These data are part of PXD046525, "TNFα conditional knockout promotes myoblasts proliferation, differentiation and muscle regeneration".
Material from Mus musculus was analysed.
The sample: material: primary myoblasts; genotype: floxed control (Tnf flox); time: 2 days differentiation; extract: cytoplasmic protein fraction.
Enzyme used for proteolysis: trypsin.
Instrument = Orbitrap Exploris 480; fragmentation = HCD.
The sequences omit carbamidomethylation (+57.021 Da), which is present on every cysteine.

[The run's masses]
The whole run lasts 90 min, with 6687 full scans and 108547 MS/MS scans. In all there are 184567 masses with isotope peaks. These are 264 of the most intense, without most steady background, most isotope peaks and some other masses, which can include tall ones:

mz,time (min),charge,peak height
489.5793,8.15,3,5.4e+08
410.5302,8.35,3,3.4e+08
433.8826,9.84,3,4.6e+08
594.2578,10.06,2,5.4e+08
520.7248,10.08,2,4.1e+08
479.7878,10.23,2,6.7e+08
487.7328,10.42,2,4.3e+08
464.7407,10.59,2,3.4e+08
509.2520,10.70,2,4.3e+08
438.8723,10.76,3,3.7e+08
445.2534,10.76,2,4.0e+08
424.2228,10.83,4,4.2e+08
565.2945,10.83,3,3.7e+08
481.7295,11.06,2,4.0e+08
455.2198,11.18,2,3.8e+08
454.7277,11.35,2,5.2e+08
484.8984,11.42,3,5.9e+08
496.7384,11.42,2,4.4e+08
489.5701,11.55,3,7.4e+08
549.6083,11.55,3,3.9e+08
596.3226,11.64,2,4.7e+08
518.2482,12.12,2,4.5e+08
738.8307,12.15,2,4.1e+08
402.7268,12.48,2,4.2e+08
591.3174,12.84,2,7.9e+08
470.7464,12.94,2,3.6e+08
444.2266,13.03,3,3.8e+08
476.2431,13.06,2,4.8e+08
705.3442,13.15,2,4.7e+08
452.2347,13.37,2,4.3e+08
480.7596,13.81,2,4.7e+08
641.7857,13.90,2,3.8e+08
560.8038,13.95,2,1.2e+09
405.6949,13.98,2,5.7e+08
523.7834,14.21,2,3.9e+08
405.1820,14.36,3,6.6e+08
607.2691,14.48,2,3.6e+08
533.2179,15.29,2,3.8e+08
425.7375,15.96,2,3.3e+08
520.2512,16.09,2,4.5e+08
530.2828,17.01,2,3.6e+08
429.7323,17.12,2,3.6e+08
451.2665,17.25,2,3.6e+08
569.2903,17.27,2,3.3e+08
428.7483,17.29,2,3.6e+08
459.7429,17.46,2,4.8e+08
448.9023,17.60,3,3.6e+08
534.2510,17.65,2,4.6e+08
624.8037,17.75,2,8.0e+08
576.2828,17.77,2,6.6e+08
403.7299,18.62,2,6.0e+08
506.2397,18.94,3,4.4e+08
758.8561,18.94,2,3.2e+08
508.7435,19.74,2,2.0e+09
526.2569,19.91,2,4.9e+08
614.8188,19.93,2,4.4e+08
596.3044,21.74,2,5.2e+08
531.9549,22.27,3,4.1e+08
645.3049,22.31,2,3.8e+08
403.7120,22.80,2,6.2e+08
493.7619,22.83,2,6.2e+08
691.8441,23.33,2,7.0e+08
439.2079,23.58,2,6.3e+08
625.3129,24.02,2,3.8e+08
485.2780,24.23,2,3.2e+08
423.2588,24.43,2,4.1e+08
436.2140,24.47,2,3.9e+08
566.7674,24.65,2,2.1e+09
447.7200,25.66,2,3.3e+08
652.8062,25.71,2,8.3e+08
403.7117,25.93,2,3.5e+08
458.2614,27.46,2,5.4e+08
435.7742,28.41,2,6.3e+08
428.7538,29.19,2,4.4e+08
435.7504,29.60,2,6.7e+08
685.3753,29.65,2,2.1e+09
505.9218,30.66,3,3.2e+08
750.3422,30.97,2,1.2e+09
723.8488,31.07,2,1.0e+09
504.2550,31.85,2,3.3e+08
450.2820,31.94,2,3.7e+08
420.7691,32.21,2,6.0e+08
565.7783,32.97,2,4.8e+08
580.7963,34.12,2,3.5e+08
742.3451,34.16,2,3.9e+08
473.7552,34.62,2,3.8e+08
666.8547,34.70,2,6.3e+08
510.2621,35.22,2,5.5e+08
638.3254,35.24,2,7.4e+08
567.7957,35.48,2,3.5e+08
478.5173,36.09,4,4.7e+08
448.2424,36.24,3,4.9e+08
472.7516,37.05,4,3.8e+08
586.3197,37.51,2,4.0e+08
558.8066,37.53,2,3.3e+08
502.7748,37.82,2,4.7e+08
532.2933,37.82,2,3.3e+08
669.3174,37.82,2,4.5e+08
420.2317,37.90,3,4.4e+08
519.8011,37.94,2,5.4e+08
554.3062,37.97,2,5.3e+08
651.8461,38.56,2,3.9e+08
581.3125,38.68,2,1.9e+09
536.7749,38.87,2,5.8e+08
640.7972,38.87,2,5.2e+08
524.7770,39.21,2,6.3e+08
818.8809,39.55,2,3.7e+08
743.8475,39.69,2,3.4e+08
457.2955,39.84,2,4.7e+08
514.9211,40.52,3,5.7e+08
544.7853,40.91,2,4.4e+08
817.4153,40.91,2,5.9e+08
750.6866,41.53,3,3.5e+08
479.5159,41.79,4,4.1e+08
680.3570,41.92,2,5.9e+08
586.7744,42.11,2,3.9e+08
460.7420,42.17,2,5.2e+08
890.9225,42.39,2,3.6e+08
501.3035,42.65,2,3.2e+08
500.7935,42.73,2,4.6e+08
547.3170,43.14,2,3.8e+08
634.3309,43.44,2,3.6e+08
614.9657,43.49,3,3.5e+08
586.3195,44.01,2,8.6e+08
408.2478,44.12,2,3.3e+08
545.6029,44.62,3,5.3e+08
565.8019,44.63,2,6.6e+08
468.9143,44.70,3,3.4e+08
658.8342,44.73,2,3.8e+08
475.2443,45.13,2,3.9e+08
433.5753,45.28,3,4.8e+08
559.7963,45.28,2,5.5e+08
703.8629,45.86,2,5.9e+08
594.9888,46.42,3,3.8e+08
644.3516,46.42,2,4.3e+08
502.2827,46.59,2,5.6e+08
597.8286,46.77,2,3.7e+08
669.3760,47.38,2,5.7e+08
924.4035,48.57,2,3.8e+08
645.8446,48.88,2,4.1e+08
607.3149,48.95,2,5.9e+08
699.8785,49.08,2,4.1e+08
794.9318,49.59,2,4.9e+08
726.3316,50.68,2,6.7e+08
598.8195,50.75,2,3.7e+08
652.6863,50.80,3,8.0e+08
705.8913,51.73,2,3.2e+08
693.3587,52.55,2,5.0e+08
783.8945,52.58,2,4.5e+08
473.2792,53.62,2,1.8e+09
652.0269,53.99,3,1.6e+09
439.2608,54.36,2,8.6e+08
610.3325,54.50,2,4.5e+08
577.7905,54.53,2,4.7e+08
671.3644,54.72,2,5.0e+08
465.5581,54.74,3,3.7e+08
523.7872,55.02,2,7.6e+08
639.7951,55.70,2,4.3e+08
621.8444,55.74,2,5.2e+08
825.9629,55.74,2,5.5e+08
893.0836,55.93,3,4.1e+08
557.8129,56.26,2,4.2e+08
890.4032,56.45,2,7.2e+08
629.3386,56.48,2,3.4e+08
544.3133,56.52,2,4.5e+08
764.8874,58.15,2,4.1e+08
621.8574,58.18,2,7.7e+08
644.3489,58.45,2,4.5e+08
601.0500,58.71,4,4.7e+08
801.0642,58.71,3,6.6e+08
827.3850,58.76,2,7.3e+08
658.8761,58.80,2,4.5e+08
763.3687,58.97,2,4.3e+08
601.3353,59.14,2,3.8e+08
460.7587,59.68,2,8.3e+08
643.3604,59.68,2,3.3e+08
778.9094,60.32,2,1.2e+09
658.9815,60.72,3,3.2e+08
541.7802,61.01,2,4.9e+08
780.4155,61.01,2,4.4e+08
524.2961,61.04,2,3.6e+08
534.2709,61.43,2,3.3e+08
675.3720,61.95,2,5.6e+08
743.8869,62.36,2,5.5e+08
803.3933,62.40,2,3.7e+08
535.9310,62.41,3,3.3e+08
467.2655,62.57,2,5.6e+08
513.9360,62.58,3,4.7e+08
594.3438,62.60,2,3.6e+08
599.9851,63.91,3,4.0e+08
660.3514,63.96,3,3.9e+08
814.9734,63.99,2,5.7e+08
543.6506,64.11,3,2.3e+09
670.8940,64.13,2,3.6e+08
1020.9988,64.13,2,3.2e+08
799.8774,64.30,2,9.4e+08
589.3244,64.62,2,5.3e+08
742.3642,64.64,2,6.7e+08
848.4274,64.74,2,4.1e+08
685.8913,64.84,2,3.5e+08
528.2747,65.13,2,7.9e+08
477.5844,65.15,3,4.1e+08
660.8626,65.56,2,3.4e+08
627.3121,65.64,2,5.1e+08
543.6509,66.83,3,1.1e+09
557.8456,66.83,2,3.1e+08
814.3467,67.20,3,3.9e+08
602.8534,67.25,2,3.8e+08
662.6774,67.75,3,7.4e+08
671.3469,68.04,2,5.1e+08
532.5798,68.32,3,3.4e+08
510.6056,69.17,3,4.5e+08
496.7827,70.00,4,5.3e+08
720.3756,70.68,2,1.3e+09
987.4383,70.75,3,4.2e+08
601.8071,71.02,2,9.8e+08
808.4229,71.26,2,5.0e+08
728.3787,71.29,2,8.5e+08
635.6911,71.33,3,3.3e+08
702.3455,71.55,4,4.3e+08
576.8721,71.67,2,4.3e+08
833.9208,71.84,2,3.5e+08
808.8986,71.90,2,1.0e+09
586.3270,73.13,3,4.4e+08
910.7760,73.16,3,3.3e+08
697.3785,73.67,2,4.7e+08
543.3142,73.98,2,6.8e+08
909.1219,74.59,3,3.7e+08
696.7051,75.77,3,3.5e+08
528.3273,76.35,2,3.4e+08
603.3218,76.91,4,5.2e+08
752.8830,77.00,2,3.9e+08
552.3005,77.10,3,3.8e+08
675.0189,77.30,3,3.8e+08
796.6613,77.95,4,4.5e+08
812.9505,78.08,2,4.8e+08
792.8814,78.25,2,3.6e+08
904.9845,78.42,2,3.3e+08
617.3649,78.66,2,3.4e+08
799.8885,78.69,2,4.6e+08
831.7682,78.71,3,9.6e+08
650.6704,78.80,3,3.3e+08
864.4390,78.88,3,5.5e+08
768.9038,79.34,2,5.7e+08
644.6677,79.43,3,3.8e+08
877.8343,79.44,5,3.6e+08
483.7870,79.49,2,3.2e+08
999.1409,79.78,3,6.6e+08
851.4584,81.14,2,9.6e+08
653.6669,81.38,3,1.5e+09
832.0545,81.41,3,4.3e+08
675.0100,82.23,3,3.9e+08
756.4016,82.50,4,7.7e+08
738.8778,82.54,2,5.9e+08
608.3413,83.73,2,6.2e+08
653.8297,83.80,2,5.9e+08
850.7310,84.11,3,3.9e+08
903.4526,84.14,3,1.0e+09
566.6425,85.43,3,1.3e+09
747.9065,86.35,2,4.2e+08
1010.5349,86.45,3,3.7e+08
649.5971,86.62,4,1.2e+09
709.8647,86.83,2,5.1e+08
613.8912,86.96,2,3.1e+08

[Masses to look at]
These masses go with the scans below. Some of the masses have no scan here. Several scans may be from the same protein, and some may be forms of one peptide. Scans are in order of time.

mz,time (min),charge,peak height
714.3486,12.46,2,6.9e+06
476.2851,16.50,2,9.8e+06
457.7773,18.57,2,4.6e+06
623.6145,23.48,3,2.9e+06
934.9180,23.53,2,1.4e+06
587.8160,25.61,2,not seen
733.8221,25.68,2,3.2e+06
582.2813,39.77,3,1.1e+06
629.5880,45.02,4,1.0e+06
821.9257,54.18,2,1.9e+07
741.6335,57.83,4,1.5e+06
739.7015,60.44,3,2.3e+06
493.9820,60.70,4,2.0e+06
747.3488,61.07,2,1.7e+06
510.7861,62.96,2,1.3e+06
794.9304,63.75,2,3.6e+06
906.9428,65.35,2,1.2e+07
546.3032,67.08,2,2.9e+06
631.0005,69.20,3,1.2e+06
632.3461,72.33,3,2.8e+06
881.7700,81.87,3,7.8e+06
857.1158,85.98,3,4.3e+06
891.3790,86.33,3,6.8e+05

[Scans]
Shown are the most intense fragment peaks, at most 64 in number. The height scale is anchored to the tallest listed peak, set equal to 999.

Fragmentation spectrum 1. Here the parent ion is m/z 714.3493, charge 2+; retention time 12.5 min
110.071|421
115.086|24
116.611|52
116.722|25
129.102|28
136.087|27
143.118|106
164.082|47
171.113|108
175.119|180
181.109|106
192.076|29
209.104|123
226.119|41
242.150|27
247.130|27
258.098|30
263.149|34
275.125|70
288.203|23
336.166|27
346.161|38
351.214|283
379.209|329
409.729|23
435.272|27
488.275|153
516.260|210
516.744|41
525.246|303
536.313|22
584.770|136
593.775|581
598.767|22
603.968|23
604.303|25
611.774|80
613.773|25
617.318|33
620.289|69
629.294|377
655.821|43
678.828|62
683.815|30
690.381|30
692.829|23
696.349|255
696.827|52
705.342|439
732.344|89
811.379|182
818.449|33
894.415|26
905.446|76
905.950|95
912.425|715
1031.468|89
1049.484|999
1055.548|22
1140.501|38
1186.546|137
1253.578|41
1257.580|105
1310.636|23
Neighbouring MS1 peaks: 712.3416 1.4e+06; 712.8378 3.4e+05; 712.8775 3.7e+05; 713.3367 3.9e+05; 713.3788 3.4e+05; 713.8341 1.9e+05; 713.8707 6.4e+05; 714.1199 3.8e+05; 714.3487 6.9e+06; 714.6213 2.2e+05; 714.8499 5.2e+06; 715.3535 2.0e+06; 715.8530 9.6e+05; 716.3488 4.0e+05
Interpretation: AVAHHTDCTFIR
P(correct): 99%
Marked peaks: y8 at 1049.484, y7 at 912.425, y9^2 at 593.775, precursor-18^2 at 705.342, imm(H) at 110.071, y10^2 at 629.294, b4 at 379.209, y8^2 at 525.246, a4 at 351.214, y5 at 696.349, y6 at 811.379, y1 at 175.119, y9 at 1186.546, y9-18^2 at 584.770, int. AH at 209.104, b2 at 171.113, int. AH-28 at 181.109, a2 at 143.118, y10 at 1257.580, y8-18 at 1031.468, b7 at 732.344, int. HH at 275.125, y10-18^2 at 620.289, y11^2 at 678.828, b11 at 1253.578, int. AHH at 346.161, b6 at 617.318, b3 at 242.150, y3 at 435.272, int. HH-28 at 247.130, y7-18 at 894.415, y2 at 288.203

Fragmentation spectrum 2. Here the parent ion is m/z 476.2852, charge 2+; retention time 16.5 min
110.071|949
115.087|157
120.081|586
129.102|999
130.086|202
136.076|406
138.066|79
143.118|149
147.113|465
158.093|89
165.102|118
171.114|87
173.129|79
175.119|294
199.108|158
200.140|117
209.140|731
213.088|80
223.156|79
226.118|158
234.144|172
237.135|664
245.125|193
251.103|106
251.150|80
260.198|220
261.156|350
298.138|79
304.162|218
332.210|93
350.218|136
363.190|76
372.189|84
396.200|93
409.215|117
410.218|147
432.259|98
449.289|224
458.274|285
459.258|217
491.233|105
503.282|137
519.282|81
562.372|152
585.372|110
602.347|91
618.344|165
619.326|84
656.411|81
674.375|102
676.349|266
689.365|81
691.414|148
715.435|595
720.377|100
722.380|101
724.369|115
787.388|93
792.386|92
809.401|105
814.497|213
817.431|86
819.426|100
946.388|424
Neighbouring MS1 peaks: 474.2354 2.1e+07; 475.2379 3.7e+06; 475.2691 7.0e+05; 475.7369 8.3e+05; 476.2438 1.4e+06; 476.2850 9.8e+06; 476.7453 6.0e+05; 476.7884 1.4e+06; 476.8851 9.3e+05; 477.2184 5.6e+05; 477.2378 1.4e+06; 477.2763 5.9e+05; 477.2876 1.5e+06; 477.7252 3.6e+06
Interpretation: HVLVIENK
P(correct): 99%
Marked peaks: y1-18 at 129.102, imm(H) at 110.071, a2 at 209.140, b2 at 237.135, y6 at 715.435, y1 at 147.113, y2 at 261.156, b4 at 449.289, y7 at 814.497, y1-17 at 130.086, b5 at 562.372, b6 at 691.414, y4 at 503.282, b3 at 350.218, b3-18 at 332.210, y5 at 602.347, y3-18 at 372.189

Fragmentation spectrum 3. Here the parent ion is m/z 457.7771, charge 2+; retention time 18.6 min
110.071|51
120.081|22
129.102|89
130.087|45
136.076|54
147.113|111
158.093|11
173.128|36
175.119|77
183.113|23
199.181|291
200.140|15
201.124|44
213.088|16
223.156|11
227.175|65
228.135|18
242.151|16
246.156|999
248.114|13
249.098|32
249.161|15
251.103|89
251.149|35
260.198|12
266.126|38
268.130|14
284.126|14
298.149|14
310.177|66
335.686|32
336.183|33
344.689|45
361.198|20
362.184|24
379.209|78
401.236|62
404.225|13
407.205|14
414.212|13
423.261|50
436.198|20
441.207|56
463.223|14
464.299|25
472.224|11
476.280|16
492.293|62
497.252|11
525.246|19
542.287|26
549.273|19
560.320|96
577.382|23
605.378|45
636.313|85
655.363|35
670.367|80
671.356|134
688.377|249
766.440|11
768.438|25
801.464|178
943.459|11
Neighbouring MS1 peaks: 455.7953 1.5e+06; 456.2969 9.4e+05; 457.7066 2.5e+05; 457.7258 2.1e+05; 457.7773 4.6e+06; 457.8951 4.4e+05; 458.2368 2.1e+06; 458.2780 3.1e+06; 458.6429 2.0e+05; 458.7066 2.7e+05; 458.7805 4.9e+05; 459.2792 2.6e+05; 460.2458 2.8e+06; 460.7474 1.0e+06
Interpretation: LLQHLYK
P(correct): 99%
Marked peaks: a2 at 199.181, y5 at 688.377, y6 at 801.464, y5-17 at 671.356, y1 at 147.113, y4 at 560.320, y1-18 at 129.102, int. LQH at 379.209, y2 at 310.177, b2 at 227.175, b4 at 492.293, y6^2 at 401.236, imm(Y) at 136.076, imm(H) at 110.071, y3 at 423.261, y1-17 at 130.087, y5^2 at 344.689, b5 at 605.378, int. QH at 266.126, int. HL at 251.149, y5-17^2 at 336.183, b6 at 768.438, a4 at 464.299, a5 at 577.382, int. LQ at 242.151, int. HLY at 414.212, int. HL-28 at 223.156

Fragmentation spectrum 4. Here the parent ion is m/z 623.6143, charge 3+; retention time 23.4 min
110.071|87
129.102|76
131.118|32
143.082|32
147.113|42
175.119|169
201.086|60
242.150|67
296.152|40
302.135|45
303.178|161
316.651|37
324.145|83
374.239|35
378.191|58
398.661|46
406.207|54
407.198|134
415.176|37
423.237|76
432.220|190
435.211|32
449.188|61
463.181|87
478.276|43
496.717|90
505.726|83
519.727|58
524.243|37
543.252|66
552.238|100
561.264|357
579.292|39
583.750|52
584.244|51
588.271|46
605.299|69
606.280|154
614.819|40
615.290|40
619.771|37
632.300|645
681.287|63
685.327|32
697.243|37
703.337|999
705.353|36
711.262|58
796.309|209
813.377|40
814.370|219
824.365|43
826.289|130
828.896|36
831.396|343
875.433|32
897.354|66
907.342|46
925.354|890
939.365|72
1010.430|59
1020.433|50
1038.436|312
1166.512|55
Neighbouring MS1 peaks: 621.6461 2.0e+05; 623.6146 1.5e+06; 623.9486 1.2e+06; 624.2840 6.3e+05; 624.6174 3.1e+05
Interpretation: VDAHEEDELQAAEEQR
P(correct): 99%
Marked peaks: y6 at 703.337, b8 at 925.354, y5 at 632.300, y4 at 561.264, y7 at 831.396, b9 at 1038.436, y7-17 at 814.370, b7 at 796.309, y3 at 432.220, y1 at 175.119, y2 at 303.178, y7-18^2 at 407.198, b5 at 552.238, b8^2 at 463.181, imm(H) at 110.071, int. LQ at 242.150, y4-18 at 543.252, a8 at 897.354, b6 at 681.287, int. AE at 201.086, b9^2 at 519.727, b10 at 1166.512, b10^2 at 583.750, b9-18 at 1020.433, b8-18 at 907.342, b7^2 at 398.661, y7-18 at 813.377, y5^2 at 316.651, a5 at 524.243, int. AA at 143.082, y6-18 at 685.327

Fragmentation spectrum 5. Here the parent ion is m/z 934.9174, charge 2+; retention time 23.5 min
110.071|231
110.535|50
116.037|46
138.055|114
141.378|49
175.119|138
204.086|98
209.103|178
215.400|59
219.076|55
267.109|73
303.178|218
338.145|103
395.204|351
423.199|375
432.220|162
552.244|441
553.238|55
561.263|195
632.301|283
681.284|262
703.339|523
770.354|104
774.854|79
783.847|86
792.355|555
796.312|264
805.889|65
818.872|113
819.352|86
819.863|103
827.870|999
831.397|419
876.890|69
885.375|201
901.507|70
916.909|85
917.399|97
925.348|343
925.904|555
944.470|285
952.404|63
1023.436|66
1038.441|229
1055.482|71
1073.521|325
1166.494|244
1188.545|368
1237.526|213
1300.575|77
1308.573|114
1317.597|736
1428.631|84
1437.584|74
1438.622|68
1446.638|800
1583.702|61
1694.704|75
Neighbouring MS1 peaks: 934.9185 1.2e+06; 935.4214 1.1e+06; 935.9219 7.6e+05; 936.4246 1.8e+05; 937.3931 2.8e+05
Same neutral mass as scan 4, at another charge and at about the same time. Shared peaks include scan 4's b10, y1, y2, y3, y4, y5, y6 and y7.
Interpretation: VDAHEEDELQAAEEQR
P(correct): 99%
Marked peaks: y14^2 at 827.870, y12 at 1446.638, y11 at 1317.597, precursor-18^2 at 925.904, y13^2 at 792.355, y6 at 703.339, b5 at 552.244, y7 at 831.397, b4 at 423.199, y10 at 1188.545, a4 at 395.204, b8 at 925.348, y9 at 1073.521, y8 at 944.470, y5 at 632.301, b7 at 796.312, b6 at 681.284, b10 at 1166.494, imm(H) at 110.071, b9 at 1038.441, y2 at 303.178, b11 at 1237.526, y15^2 at 885.375, y4 at 561.263, int. AH at 209.103, y3 at 432.220, y1 at 175.119, b12 at 1308.573, y14-18^2 at 818.872, int. AHE at 338.145, y14-17^2 at 819.352, y12-18 at 1428.631, y11-17 at 1300.575, b15 at 1694.704, int. HE at 267.109, y13 at 1583.702

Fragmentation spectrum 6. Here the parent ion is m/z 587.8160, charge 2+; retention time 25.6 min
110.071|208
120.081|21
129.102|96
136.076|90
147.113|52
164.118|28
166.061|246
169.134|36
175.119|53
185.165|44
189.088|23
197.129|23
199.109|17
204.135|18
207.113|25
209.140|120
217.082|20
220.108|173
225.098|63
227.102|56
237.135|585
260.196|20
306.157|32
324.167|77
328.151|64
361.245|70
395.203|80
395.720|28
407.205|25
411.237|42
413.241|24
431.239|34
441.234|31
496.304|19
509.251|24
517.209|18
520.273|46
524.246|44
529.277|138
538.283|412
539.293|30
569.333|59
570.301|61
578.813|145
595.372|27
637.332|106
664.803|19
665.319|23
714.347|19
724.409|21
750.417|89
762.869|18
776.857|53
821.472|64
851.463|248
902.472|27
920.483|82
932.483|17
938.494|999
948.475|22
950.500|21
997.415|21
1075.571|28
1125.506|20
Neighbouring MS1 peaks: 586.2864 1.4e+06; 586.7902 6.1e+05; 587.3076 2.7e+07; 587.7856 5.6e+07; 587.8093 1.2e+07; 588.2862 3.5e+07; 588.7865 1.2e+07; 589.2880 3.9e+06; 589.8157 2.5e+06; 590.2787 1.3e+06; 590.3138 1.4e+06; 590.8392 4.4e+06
Interpretation: VHSTLLEYGR
P(correct): 99%
Marked peaks: y8 at 938.494, b2 at 237.135, y9^2 at 538.283, y7 at 851.463, imm(H) at 110.071, precursor-18^2 at 578.813, y9-18^2 at 529.277, a2 at 209.140, y5 at 637.332, imm(Y) at 136.076, y6 at 750.417, y8-18 at 920.483, y3 at 395.203, b3 at 324.167, int. HS at 225.098, y1 at 175.119, y4 at 524.246, b3-18 at 306.157, y9 at 1075.571, b4-18 at 407.205, int. ST at 189.088

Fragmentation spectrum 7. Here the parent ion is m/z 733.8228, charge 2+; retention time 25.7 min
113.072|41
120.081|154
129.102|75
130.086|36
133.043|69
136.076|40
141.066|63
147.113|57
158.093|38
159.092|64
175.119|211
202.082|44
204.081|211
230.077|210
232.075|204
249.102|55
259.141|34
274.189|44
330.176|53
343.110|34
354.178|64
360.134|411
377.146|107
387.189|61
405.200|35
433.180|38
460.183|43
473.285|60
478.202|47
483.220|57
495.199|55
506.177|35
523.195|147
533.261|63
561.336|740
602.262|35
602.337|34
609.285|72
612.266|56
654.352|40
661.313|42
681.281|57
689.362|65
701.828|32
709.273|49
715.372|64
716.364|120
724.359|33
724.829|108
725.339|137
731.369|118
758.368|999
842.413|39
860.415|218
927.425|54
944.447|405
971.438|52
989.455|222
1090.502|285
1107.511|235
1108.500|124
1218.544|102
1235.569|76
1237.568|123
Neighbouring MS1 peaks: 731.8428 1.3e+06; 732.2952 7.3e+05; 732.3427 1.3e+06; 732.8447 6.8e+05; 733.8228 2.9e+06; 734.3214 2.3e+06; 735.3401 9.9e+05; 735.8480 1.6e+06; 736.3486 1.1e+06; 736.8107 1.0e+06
Interpretation: CAQYWPQQEEK
P(correct): 99%
Marked peaks: y6 at 758.368, b3 at 360.134, y7 at 944.447, y8 at 1107.511, a2 at 204.081, b2 at 232.075, b4 at 523.195, y9-17 at 1218.544, y9 at 1235.569, y1-18 at 129.102, y9-18^2 at 609.285, a1 at 133.043, imm(W) at 159.092, int. PQQ at 354.178, y4 at 533.261, y3-18 at 387.189, int. PQQE at 483.220, a5 at 681.281, y1 at 147.113, int. PQQEE at 612.266, a4 at 495.199, y7-17 at 927.425, b5 at 709.273, y5 at 661.313, imm(Y) at 136.076, y1-17 at 130.086, y3 at 405.200, b4-17 at 506.177, b3-17 at 343.110
Likely interfering peptide: NDFTEEEEAQVR [z=2] - y1 at 175.119, b2 at 230.077, y2 at 274.189, b3 at 377.146, y4 at 473.285, y6 at 731.369, y7 at 860.415, y8 at 989.455, y9 at 1090.502, y10 at 1237.568

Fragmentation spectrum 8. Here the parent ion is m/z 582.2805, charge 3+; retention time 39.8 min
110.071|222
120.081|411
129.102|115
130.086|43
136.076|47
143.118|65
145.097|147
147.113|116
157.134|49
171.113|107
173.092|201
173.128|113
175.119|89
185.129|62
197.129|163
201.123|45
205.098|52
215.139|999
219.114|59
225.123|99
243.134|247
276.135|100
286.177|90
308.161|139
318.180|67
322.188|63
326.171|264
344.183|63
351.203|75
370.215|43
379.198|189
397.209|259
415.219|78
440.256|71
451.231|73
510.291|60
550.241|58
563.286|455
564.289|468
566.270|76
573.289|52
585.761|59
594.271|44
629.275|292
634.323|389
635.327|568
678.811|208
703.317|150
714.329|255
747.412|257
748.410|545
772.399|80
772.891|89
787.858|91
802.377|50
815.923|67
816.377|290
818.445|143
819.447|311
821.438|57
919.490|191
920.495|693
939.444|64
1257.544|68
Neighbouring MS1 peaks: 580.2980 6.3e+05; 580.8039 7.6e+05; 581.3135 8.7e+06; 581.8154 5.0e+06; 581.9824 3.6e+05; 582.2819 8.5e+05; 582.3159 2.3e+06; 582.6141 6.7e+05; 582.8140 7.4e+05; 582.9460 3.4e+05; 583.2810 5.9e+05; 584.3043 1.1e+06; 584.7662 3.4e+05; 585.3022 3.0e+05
Interpretation: IGFAVSACHVHDEFR
P(correct): 99%
Marked peaks: imm(F) at 120.081, y10^2 at 629.275, y14^2 at 816.377, y12^2 at 714.329, imm(H) at 110.071, y11^2 at 678.811, y5 at 703.317, b2 at 171.113, int. GFA at 276.135, y13^2 at 787.858, y1 at 175.119, y3 at 451.231, y10 at 1257.544, b3 at 318.180, a2 at 143.118, y7 at 939.444, y2 at 322.188, y9^2 at 585.761, y8^2 at 550.241, y6 at 802.377
Likely interfering peptide: EITALAPSTMK [z=2] - y1 at 147.113, b2 at 243.134, b3 at 344.183, b4 at 415.219, y5 at 563.286, y6 at 634.323, y7 at 747.412, y8 at 818.445, y9 at 919.490

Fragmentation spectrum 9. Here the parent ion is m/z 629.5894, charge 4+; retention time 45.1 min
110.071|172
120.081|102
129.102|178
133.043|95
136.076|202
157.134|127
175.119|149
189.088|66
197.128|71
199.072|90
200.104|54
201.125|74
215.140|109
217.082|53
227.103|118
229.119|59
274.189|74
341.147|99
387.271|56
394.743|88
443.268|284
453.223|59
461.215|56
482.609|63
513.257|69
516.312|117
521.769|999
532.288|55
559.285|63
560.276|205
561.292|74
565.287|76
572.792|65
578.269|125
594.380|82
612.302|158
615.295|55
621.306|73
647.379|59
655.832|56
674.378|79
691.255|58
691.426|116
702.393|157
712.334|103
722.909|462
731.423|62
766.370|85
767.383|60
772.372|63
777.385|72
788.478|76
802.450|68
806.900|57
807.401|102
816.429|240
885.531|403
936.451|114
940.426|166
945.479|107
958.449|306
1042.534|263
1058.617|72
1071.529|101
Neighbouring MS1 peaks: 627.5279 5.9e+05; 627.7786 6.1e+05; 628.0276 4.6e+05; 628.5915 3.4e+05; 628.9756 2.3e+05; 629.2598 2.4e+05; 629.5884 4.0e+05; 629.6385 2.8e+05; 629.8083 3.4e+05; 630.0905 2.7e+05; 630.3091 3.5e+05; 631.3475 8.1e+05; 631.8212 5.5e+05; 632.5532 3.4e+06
Interpretation: ELSREDLDLPPEHVPPPPRPPK
P(correct): 90%
Marked peaks: y13^2 at 722.909, y8 at 885.531, b8 at 958.449, y8^2 at 443.268, y1-18 at 129.102, imm(H) at 110.071, b8-18 at 940.426, y6 at 691.426, a2 at 215.140, b6-18 at 712.334, b14-17^2 at 807.401, b9 at 1071.529, y7^2 at 394.743, b13^2 at 766.370, y5 at 594.380, y12^2 at 674.378, y7 at 788.478, b14-18^2 at 806.900, int. PPEH at 461.215

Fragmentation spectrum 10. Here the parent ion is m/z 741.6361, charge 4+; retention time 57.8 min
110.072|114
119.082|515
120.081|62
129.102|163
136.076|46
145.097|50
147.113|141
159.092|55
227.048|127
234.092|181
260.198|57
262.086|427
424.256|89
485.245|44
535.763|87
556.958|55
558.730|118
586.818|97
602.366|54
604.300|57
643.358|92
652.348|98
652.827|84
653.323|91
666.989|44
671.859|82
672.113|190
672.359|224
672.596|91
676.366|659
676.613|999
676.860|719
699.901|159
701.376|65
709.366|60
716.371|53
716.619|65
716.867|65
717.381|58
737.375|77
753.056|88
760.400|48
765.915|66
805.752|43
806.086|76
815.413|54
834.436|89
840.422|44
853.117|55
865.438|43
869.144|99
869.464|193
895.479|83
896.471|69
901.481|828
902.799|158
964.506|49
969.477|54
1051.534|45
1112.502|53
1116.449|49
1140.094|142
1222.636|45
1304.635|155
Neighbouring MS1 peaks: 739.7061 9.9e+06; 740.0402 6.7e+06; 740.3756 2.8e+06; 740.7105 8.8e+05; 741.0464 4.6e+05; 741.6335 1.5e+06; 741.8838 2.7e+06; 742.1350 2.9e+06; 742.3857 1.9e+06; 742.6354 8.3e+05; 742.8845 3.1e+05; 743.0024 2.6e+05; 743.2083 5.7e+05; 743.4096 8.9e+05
Interpretation: TCPPTKPGMLNVHLLPHTHDDVGWLK
P(correct): 99%
Marked peaks: y24^4 13C at 676.613, y24^3 at 901.481, y24^4 13C2 at 676.860, y24^4 at 676.366, b2 at 262.086, a2 at 234.092, y1-18 at 129.102, y11 at 1304.635, y20^2 at 1140.094, y1 at 147.113, imm(H) at 110.072, y23^3 at 869.144, y11^2 13C at 653.323, y14^2 at 834.436, int. PPTK at 424.256, y9^2 at 535.763, y11^2 at 652.827, precursor-17^4 at 737.375, y13^2 at 765.915, y25^4 13C at 716.619, y25^4 13C2 at 716.867, y12^2 at 709.366, y6 at 717.381, y2 at 260.198, y10^2 at 604.300, imm(W) at 159.092, y8 at 969.477, y5 at 602.366, y25^4 at 716.371, y20^3 at 760.400, y8^2 at 485.245

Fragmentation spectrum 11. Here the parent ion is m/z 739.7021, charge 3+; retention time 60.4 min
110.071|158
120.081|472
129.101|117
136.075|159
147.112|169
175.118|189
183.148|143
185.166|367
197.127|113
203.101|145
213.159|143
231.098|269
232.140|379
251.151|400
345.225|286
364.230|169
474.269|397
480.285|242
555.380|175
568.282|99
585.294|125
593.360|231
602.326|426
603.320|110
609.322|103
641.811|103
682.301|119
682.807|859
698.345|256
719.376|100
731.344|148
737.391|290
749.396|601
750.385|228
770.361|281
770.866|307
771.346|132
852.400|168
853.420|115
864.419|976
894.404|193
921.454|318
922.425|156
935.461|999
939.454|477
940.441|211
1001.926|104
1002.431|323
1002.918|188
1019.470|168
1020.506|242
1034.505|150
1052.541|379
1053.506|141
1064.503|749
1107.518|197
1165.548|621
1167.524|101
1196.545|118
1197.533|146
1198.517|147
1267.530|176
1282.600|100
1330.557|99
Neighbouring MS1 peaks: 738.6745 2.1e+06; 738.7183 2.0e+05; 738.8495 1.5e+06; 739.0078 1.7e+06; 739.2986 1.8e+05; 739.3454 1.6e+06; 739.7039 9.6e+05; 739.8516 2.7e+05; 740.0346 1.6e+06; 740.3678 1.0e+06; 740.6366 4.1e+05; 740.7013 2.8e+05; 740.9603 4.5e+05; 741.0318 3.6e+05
Interpretation: LHLGSTQDSLTEADFQELGR
P(correct): 99%
Marked peaks: y8 at 935.461, y7 at 864.419, y9 at 1064.503, y10 at 1165.548, y6 at 749.396, b9 at 939.454, imm(F) at 120.081, y5 at 602.326, b2 at 251.151, y4 at 474.269, b10 at 1052.541, y2 at 232.140, b9-18 at 921.454, b7 at 737.391, y3 at 345.225, int. TE at 231.098, y1 at 175.118, b3 at 364.230, imm(H) at 110.071, b9-17 at 922.425, int. TE-28 at 203.101, y5-17 at 585.294, b12^2 at 641.811, b7-18 at 719.376

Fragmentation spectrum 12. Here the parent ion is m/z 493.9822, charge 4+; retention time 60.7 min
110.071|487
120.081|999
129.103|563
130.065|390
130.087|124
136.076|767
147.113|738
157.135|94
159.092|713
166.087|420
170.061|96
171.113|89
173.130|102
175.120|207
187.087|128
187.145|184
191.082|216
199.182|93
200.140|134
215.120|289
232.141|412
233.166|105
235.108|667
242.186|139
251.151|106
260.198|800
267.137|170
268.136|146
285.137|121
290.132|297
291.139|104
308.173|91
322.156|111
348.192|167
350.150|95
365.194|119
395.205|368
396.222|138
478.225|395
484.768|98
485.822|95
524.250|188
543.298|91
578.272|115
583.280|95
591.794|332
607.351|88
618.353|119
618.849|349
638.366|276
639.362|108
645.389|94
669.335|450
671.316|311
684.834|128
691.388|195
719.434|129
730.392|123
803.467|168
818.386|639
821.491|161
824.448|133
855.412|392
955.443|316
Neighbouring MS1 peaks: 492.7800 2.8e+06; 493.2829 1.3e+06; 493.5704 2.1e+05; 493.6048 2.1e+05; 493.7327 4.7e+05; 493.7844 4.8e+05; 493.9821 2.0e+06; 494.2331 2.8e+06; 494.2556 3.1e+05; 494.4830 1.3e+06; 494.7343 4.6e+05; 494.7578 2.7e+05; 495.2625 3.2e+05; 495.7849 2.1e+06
Interpretation: MKEESWNIHFFEYGR
P(correct): 99%
Marked peaks: imm(F) at 120.081, imm(Y) at 136.076, imm(W) at 159.092, y6 at 818.386, imm(H) at 110.071, y2 at 232.141, y7^2 at 478.225, y3 at 395.205, y9^2 at 591.794, y7 at 955.443, y5 at 671.316, y1 at 175.120, y4 at 524.250, y10^2 at 684.834, int. NIH at 365.194, b9^2 at 578.272, y9-17^2 at 583.280

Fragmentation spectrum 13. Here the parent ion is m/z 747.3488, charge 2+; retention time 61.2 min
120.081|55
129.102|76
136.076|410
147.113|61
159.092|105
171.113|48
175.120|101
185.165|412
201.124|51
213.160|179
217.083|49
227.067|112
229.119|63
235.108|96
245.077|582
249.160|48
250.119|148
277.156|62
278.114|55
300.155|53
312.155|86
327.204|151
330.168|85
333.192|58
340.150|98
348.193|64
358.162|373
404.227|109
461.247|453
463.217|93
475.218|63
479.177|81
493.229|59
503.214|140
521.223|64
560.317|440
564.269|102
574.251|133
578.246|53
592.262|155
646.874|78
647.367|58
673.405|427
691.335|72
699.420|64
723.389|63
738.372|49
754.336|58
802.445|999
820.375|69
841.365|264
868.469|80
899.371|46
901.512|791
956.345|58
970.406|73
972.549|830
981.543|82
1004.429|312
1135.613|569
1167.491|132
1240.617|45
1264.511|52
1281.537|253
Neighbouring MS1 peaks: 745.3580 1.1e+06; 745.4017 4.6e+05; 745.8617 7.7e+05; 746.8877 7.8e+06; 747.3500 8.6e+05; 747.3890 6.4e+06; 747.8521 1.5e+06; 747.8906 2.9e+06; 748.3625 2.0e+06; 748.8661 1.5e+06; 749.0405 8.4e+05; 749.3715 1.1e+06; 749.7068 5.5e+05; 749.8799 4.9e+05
Interpretation: LVNYYSCNFWK
P(correct): 99%
Marked peaks: a2 at 185.165, imm(Y) at 136.076, y7 at 1004.429, y6 at 841.365, y9 at 1281.537, b2 at 213.160, b3 at 327.204, y8 at 1167.491, imm(W) at 159.092, y1-18 at 129.102, y1 at 147.113, y5 at 754.336, y2 at 333.192, imm(F) at 120.081, y9-17 at 1264.511

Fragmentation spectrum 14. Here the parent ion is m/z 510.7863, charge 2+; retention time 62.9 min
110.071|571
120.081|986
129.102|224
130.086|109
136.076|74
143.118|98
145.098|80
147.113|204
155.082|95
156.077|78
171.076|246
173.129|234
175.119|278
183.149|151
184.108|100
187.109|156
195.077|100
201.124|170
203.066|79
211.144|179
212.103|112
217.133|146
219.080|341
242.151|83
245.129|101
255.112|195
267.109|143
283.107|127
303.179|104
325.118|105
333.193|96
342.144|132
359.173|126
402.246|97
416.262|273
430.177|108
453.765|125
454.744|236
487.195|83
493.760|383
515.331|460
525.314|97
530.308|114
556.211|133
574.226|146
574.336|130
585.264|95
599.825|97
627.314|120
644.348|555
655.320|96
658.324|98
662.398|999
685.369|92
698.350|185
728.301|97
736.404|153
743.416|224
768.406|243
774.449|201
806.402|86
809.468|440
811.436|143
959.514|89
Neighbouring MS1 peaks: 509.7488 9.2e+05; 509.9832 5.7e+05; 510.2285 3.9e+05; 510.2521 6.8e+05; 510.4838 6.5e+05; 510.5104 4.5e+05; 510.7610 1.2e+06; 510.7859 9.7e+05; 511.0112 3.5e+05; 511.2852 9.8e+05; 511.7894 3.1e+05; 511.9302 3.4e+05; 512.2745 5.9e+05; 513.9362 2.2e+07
Interpretation: NPFFVLQR
P(correct): 99%
Marked peaks: y5 at 662.398, imm(F) at 120.081, y4 at 515.331, y6 at 809.468, y1 at 175.119, y3 at 416.262, b3-17 at 342.144, b3 at 359.173, y7^2 at 453.765, b2 at 212.103, y2 at 303.179, a2 at 184.108, b2-17 at 195.077

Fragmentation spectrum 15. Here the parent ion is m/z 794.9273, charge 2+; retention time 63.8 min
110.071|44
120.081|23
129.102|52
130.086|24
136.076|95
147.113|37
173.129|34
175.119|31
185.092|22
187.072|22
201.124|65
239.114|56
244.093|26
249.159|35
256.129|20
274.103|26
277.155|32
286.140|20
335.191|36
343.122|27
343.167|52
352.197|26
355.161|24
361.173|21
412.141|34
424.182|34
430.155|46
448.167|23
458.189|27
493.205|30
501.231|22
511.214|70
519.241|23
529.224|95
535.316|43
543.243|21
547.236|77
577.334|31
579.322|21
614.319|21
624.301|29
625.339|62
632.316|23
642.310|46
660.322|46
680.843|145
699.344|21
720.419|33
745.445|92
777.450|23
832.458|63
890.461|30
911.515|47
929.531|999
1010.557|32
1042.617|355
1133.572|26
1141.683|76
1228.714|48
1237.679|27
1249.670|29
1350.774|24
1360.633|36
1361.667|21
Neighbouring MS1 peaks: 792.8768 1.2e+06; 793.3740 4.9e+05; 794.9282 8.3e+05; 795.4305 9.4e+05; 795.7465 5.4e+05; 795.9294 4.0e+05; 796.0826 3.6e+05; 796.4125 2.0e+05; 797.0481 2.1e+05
Interpretation: ADSSSVLPSPLSISTK
P(correct): 99%
Marked peaks: y9 at 929.531, y10 at 1042.617, b6-18 at 529.224, y7 at 745.445, b6 at 547.236, y11 at 1141.683, int. LS at 201.124, y1-18 at 129.102, y12 at 1228.714, y9-18 at 911.515, b7-18 at 642.310, b5-18 at 430.155, b7 at 660.322, y1 at 147.113, y3 at 335.191, int. LS-28 at 173.129, b4-18 at 343.122, b3 at 274.103, y1-17 at 130.086, b5 at 448.167, a6 at 519.241, b2 at 187.072, int. PS at 185.092, int. SSSV at 361.173

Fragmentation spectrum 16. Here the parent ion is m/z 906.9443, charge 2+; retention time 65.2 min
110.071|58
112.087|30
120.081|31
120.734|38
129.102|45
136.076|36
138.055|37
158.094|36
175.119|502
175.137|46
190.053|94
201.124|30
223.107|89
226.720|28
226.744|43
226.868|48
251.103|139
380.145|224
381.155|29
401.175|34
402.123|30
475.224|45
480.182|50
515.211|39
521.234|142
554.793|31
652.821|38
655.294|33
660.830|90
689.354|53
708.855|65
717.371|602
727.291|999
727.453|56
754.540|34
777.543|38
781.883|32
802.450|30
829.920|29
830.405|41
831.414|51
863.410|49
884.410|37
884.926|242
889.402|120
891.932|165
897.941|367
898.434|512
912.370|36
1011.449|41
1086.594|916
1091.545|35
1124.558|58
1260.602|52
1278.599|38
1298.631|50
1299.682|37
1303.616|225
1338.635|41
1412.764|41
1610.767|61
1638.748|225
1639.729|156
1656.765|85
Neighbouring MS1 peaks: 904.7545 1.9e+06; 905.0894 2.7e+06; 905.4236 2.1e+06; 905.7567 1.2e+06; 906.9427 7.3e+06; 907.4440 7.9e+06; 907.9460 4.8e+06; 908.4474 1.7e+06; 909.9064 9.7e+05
Interpretation: unidentified

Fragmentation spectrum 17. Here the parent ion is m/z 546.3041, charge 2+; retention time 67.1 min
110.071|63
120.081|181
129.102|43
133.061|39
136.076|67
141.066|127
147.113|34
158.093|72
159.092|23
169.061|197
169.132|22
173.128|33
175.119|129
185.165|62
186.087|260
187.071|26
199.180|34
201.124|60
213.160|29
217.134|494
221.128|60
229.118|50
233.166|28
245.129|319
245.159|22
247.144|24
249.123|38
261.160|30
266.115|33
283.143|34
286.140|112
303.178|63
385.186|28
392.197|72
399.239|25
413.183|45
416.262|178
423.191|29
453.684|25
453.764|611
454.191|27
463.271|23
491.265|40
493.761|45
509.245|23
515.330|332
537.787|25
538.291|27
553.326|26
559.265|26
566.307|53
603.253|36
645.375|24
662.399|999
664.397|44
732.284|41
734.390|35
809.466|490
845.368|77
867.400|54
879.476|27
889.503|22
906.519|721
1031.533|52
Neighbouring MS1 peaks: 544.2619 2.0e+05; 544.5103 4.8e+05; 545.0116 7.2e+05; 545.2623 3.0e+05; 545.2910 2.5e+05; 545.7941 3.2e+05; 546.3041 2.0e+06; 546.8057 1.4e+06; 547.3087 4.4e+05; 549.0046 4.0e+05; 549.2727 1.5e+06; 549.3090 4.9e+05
Relative to scan 14, the neutral mass is about 71.04 Da heavier. The peaks in common include that scan's y1, y2, y3, y4, y5, y6 and y7^2. Shifted by that mass: scan 14's b2 to 283.143 (b3 here).
Interpretation: ANPFFVLQR
P(correct): 99%
Marked peaks: y5 at 662.399, y7 at 906.519, y7^2 at 453.764, int. PF-28 at 217.134, y6 at 809.466, y4 at 515.330, int. PF at 245.129, b2 at 186.087, b2-17 at 169.061, imm(F) at 120.081, y3 at 416.262, y1 at 175.119, int. PFF at 392.197, a2 at 158.093, y2 at 303.178, int. VL-28 at 185.165, b4-17 at 413.183, int. PFFV at 491.265, b3 at 283.143, b3-17 at 266.115, int. VL at 213.160, precursor-17^2 13C at 538.291, b5-18 at 559.265, y3-17 at 399.239, precursor-17^2 at 537.787, int. FV at 247.144, y5-17 at 645.375

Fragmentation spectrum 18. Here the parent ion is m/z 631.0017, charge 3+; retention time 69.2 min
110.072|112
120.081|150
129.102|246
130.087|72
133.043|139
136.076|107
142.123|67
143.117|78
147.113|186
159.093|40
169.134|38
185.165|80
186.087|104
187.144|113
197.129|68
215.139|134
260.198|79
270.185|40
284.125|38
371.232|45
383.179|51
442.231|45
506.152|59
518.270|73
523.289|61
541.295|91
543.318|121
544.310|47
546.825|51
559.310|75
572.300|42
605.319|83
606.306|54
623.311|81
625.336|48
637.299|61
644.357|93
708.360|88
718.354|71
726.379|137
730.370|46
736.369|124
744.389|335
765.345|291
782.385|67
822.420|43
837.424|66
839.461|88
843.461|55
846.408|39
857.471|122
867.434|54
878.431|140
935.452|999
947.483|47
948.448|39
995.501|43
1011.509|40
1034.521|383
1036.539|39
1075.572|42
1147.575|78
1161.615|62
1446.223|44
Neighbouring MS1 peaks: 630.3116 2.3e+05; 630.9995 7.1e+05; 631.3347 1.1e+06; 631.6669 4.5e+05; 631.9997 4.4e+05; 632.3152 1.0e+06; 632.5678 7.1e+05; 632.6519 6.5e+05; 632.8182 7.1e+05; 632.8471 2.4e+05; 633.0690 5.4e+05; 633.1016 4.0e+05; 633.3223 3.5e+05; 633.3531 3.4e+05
Interpretation: LTASSVGQIVGLCSEEIK
P(correct): 99%
Marked peaks: y8 at 935.452, y9 at 1034.521, b8 at 744.389, y6 at 765.345, y1-18 at 129.102, y1 at 147.113, y7 at 878.431, imm(C(cam)) at 133.043, b8-18 at 726.379, b2 at 215.139, b9 at 857.471, a2 at 187.144, int. GQ at 186.087, b6-18 at 541.295, b9-18 at 839.461, y5 at 605.319, y2 at 260.198, b6 at 559.310, y1-17 at 130.087, b2-18 at 197.129, y6^2 at 383.179, y3-18 at 371.232, b5-18 at 442.231

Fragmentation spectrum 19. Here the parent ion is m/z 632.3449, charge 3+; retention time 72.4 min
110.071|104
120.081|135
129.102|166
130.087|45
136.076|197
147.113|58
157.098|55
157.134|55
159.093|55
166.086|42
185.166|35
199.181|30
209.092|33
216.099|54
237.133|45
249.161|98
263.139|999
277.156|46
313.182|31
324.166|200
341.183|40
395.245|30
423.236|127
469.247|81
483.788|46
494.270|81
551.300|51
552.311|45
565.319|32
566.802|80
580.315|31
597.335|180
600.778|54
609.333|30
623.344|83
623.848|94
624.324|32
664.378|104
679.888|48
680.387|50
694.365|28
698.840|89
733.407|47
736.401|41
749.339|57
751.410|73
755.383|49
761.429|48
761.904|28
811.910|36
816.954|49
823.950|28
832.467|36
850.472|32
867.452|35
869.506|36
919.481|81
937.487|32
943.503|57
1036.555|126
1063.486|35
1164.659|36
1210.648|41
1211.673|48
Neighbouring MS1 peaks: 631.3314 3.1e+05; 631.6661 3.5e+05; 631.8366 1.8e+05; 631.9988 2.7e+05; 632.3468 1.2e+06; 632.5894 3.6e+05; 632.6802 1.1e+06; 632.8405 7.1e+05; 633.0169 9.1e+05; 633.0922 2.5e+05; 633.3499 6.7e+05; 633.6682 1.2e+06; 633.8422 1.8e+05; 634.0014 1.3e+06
Interpretation: SVHVAGLSWVKPGSVQPF
P(correct): 99%
Marked peaks: y2 at 263.139, b3 at 324.166, imm(F) at 120.081, b4 at 423.236, b10 at 1036.555, b7 at 664.378, imm(H) at 110.071, b5 at 494.270, b9^2 at 469.247, b9-18 at 919.481, b8 at 751.410, imm(W) at 159.093, b6 at 551.300, b16^2 at 816.954, b8-18 at 733.407, int. VH at 237.133, y1 at 166.086, int. PGSV at 341.183, b11 at 1164.659, b9 at 937.487

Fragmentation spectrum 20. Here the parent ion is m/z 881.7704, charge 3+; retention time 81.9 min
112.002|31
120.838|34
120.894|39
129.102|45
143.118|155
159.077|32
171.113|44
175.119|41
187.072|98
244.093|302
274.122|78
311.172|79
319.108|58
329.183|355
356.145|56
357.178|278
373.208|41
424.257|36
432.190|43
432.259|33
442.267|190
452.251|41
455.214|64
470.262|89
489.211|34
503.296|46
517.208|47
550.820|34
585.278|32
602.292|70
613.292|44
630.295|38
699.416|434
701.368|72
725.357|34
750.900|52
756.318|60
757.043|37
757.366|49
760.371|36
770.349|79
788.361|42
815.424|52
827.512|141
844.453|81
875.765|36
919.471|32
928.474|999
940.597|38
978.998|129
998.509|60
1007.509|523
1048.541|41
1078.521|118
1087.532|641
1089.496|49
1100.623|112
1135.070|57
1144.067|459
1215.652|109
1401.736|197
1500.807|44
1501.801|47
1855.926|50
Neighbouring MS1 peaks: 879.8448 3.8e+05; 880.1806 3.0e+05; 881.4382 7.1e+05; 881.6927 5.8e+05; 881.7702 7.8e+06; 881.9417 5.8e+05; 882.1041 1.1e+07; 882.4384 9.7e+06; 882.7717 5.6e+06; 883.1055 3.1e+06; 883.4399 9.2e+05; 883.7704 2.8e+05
Interpretation: GEGILCGTPEEVWDCIKPVASGLR
P(correct): 99%
Marked peaks: y16^2 at 928.474, y19^2 at 1087.532, y18^2 at 1007.509, y20^2 at 1144.067, y7 at 699.416, a4 at 329.183, b3 at 244.093, b4 at 357.178, y12 at 1401.736, a5 at 442.267, int. GI-28 at 143.118, y8 at 827.512, y17^2 at 978.998, y19-18^2 at 1078.521, y10 at 1100.623, y11 at 1215.652, b2 at 187.072, b5 at 470.262, b8-18 at 770.349, int. LC at 274.122, y12^2 at 701.368, int. PEEV at 455.214, y18-18^2 at 998.509, int. PEEVWD at 756.318, int. CGT at 319.108, y20-18^2 at 1135.070, int. PEE at 356.145, y13^2 at 750.900, y14^2 at 815.424, y16 at 1855.926, y13 13C at 1501.801, y5 at 503.296, int. GI at 171.113, y13 at 1500.807, int. LCGT at 432.190, b8 at 788.361, y1 at 175.119, b5-18 at 452.251, b6 at 630.295, y9 at 940.597, precursor-18^3 at 875.765, a8 at 760.371, y10^2 at 550.820, y4 at 432.259, a2 at 159.077, y16-18^2 at 919.471

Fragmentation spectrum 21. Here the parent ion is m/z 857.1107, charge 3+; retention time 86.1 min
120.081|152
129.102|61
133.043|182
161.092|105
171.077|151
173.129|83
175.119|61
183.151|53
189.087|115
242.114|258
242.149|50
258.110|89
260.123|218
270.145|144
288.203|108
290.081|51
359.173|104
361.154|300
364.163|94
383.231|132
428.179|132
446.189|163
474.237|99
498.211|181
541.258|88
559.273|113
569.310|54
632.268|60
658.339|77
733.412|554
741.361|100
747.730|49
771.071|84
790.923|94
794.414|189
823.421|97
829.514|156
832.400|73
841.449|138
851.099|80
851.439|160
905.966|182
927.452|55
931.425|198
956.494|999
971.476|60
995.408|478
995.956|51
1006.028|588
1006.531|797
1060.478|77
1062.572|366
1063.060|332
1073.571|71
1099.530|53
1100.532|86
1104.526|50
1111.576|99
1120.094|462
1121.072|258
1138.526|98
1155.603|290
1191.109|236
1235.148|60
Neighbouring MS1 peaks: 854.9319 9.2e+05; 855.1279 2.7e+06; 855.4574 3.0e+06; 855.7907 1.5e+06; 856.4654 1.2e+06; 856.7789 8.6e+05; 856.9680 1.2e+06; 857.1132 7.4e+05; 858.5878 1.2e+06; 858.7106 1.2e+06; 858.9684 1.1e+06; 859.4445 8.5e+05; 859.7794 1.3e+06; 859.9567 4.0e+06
Interpretation: TSAADLVTETDHRVEDLIVSELR
P(correct): 99%
Marked peaks: y16^2 at 956.494, y17^2 13C at 1006.531, y17^2 at 1006.028, y12^2 at 733.412, y19^2 at 1120.094, y18^2 at 1062.572, y20^2 at 1155.603, b3-18 at 242.114, y21^2 at 1191.109, b3 at 260.123, y21^3 at 794.414, y15^2 at 905.966, b5 at 446.189, precursor-17^3 at 851.439, y7 at 829.514, b2-18 at 171.077, y14^2 at 841.449, b5-18 at 428.179, b2 at 189.087, b6 at 559.273, y2 at 288.203, a2 at 161.092, y19-17^2 at 1111.576, y22^3 at 823.421, y13^2 at 790.923, int. AAD at 258.110, b6-18 at 541.258, precursor-18^3 at 851.099, b7 at 658.339, y1 at 175.119, b10-18 at 971.476, b17^2 at 927.452
Likely interfering peptide: SLCIPFNPLCELQPGAM[Oxidation]CVCGK [z=3] - b3 at 361.154, y3 at 364.163, b4 at 474.237, b7 at 832.400, y9 at 995.408

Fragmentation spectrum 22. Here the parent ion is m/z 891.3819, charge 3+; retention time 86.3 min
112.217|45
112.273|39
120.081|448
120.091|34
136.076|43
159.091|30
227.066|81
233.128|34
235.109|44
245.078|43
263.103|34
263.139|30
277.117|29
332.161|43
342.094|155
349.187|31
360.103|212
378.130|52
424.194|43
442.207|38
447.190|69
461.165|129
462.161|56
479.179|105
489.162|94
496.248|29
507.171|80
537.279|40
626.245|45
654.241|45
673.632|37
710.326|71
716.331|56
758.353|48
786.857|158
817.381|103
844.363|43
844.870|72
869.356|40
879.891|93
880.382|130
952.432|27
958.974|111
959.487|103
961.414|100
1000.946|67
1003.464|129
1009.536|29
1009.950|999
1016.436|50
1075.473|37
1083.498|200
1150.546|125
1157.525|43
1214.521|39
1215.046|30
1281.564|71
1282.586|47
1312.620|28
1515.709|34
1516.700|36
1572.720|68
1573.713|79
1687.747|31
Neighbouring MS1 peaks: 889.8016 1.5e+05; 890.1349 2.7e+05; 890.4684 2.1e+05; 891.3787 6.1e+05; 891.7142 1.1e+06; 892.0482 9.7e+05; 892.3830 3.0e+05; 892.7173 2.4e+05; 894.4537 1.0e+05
Interpretation: EDDFFPYADGPHMFWTGYFSSR
P(correct): 99%
Marked peaks: y17^2 at 1009.950, imm(F) at 120.081, b3 at 360.103, y18^2 at 1083.498, y13^2 at 786.857, b3-18 at 342.094, y8 at 1003.464, y9 at 1150.546, a4 at 479.179, y7 at 817.381, y16^2 at 961.414, b4-18 at 489.162, y15^2 at 879.891, b2-18 at 227.066, b4 at 507.171, y13 13C at 1573.713, y14^2 13C at 844.870, y10 at 1281.564, int. PYAD at 447.190, y13 at 1572.720, y17-18^2 at 1000.946, y6 at 716.331, int. DDF at 378.130, y12^2 at 758.353, a5 at 626.245, b5 at 654.241, int. YA at 235.109, y14^2 at 844.363, b2 at 245.078, y3-17 at 332.161, imm(Y) at 136.076, y20^2 at 1214.521, y12 13C at 1516.700, y12 at 1515.709, int. DF at 263.103, y14 at 1687.747, y3 at 349.187, imm(W) at 159.091, y4 at 496.248, y16-18^2 at 952.432

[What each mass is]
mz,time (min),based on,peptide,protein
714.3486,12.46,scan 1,AVAHHTDCTFIR,Psmc5
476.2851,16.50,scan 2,HVLVIENK,Man2b1
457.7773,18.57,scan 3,LLQHLYK,Hspa13
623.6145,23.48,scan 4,VDAHEEDELQAAEEQR,Ccdc93
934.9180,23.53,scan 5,VDAHEEDELQAAEEQR,Ccdc93
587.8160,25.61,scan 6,VHSTLLEYGR,Ccdc93
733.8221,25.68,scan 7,CAQYWPQQEEK,Ptpn1
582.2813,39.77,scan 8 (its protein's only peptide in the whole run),IGFAVSACHVHDEFR,Bace1 (rests on one peptide)
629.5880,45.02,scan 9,ELSREDLDLPPEHVPPPPRPPK,Ptpn1
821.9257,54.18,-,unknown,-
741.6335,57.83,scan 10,TCPPTKPGMLNVHLLPHTHDDVGWLK,Man2b1
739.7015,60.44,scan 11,LHLGSTQDSLTEADFQELGR,Vps4b (or a close relative)
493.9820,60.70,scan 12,MKEESWNIHFFEYGR,Tbc1d9b
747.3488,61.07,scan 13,LVNYYSCNFWK,Tbc1d9b
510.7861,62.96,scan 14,NPFFVLQR,Tbc1d9b
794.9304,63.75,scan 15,ADSSSVLPSPLSISTK,Tbc1d9b
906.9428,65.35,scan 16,unknown,-
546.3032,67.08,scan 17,ANPFFVLQR,Tbc1d9b
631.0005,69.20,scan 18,LTASSVGQIVGLCSEEIK,Ccdc93
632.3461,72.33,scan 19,SVHVAGLSWVKPGSVQPF,Aktip
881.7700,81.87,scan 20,GEGILCGTPEEVWDCIKPVASGLR,Stard5
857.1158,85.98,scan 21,TSAADLVTETDHRVEDLIVSELR,Impa2
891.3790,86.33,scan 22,EDDFFPYADGPHMFWTGYFSSR,Man2b1

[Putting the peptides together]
- Scans 2, 10 and 22: 3 peptides of Lysosomal alpha-mannosidase (Man2b1, O09159). These scans cover residues 54-79, 374-395 and 604-611 of its 1013 residues.
- Scans 4, 5, 6 and 18: 3 peptides of Coiled-coil domain-containing protein 93 (Ccdc93, Q7TQK5). These scans cover residues 198-207, 237-252 and 270-287 of its 629 residues.
- Scans 7 and 9: 2 peptides of Tyrosine-protein phosphatase non-receptor type 1 (Ptpn1, P35821). These scans cover residues 121-131 and 293-314 of its 432 residues.
- Scans 12, 13, 14, 15 and 17: 5 peptides of TBC1 domain family member 9B (Tbc1d9b, Q5SVR0). These scans cover residues 20-28, 156-166, 355-370 and 478-492 of its 1263 residues.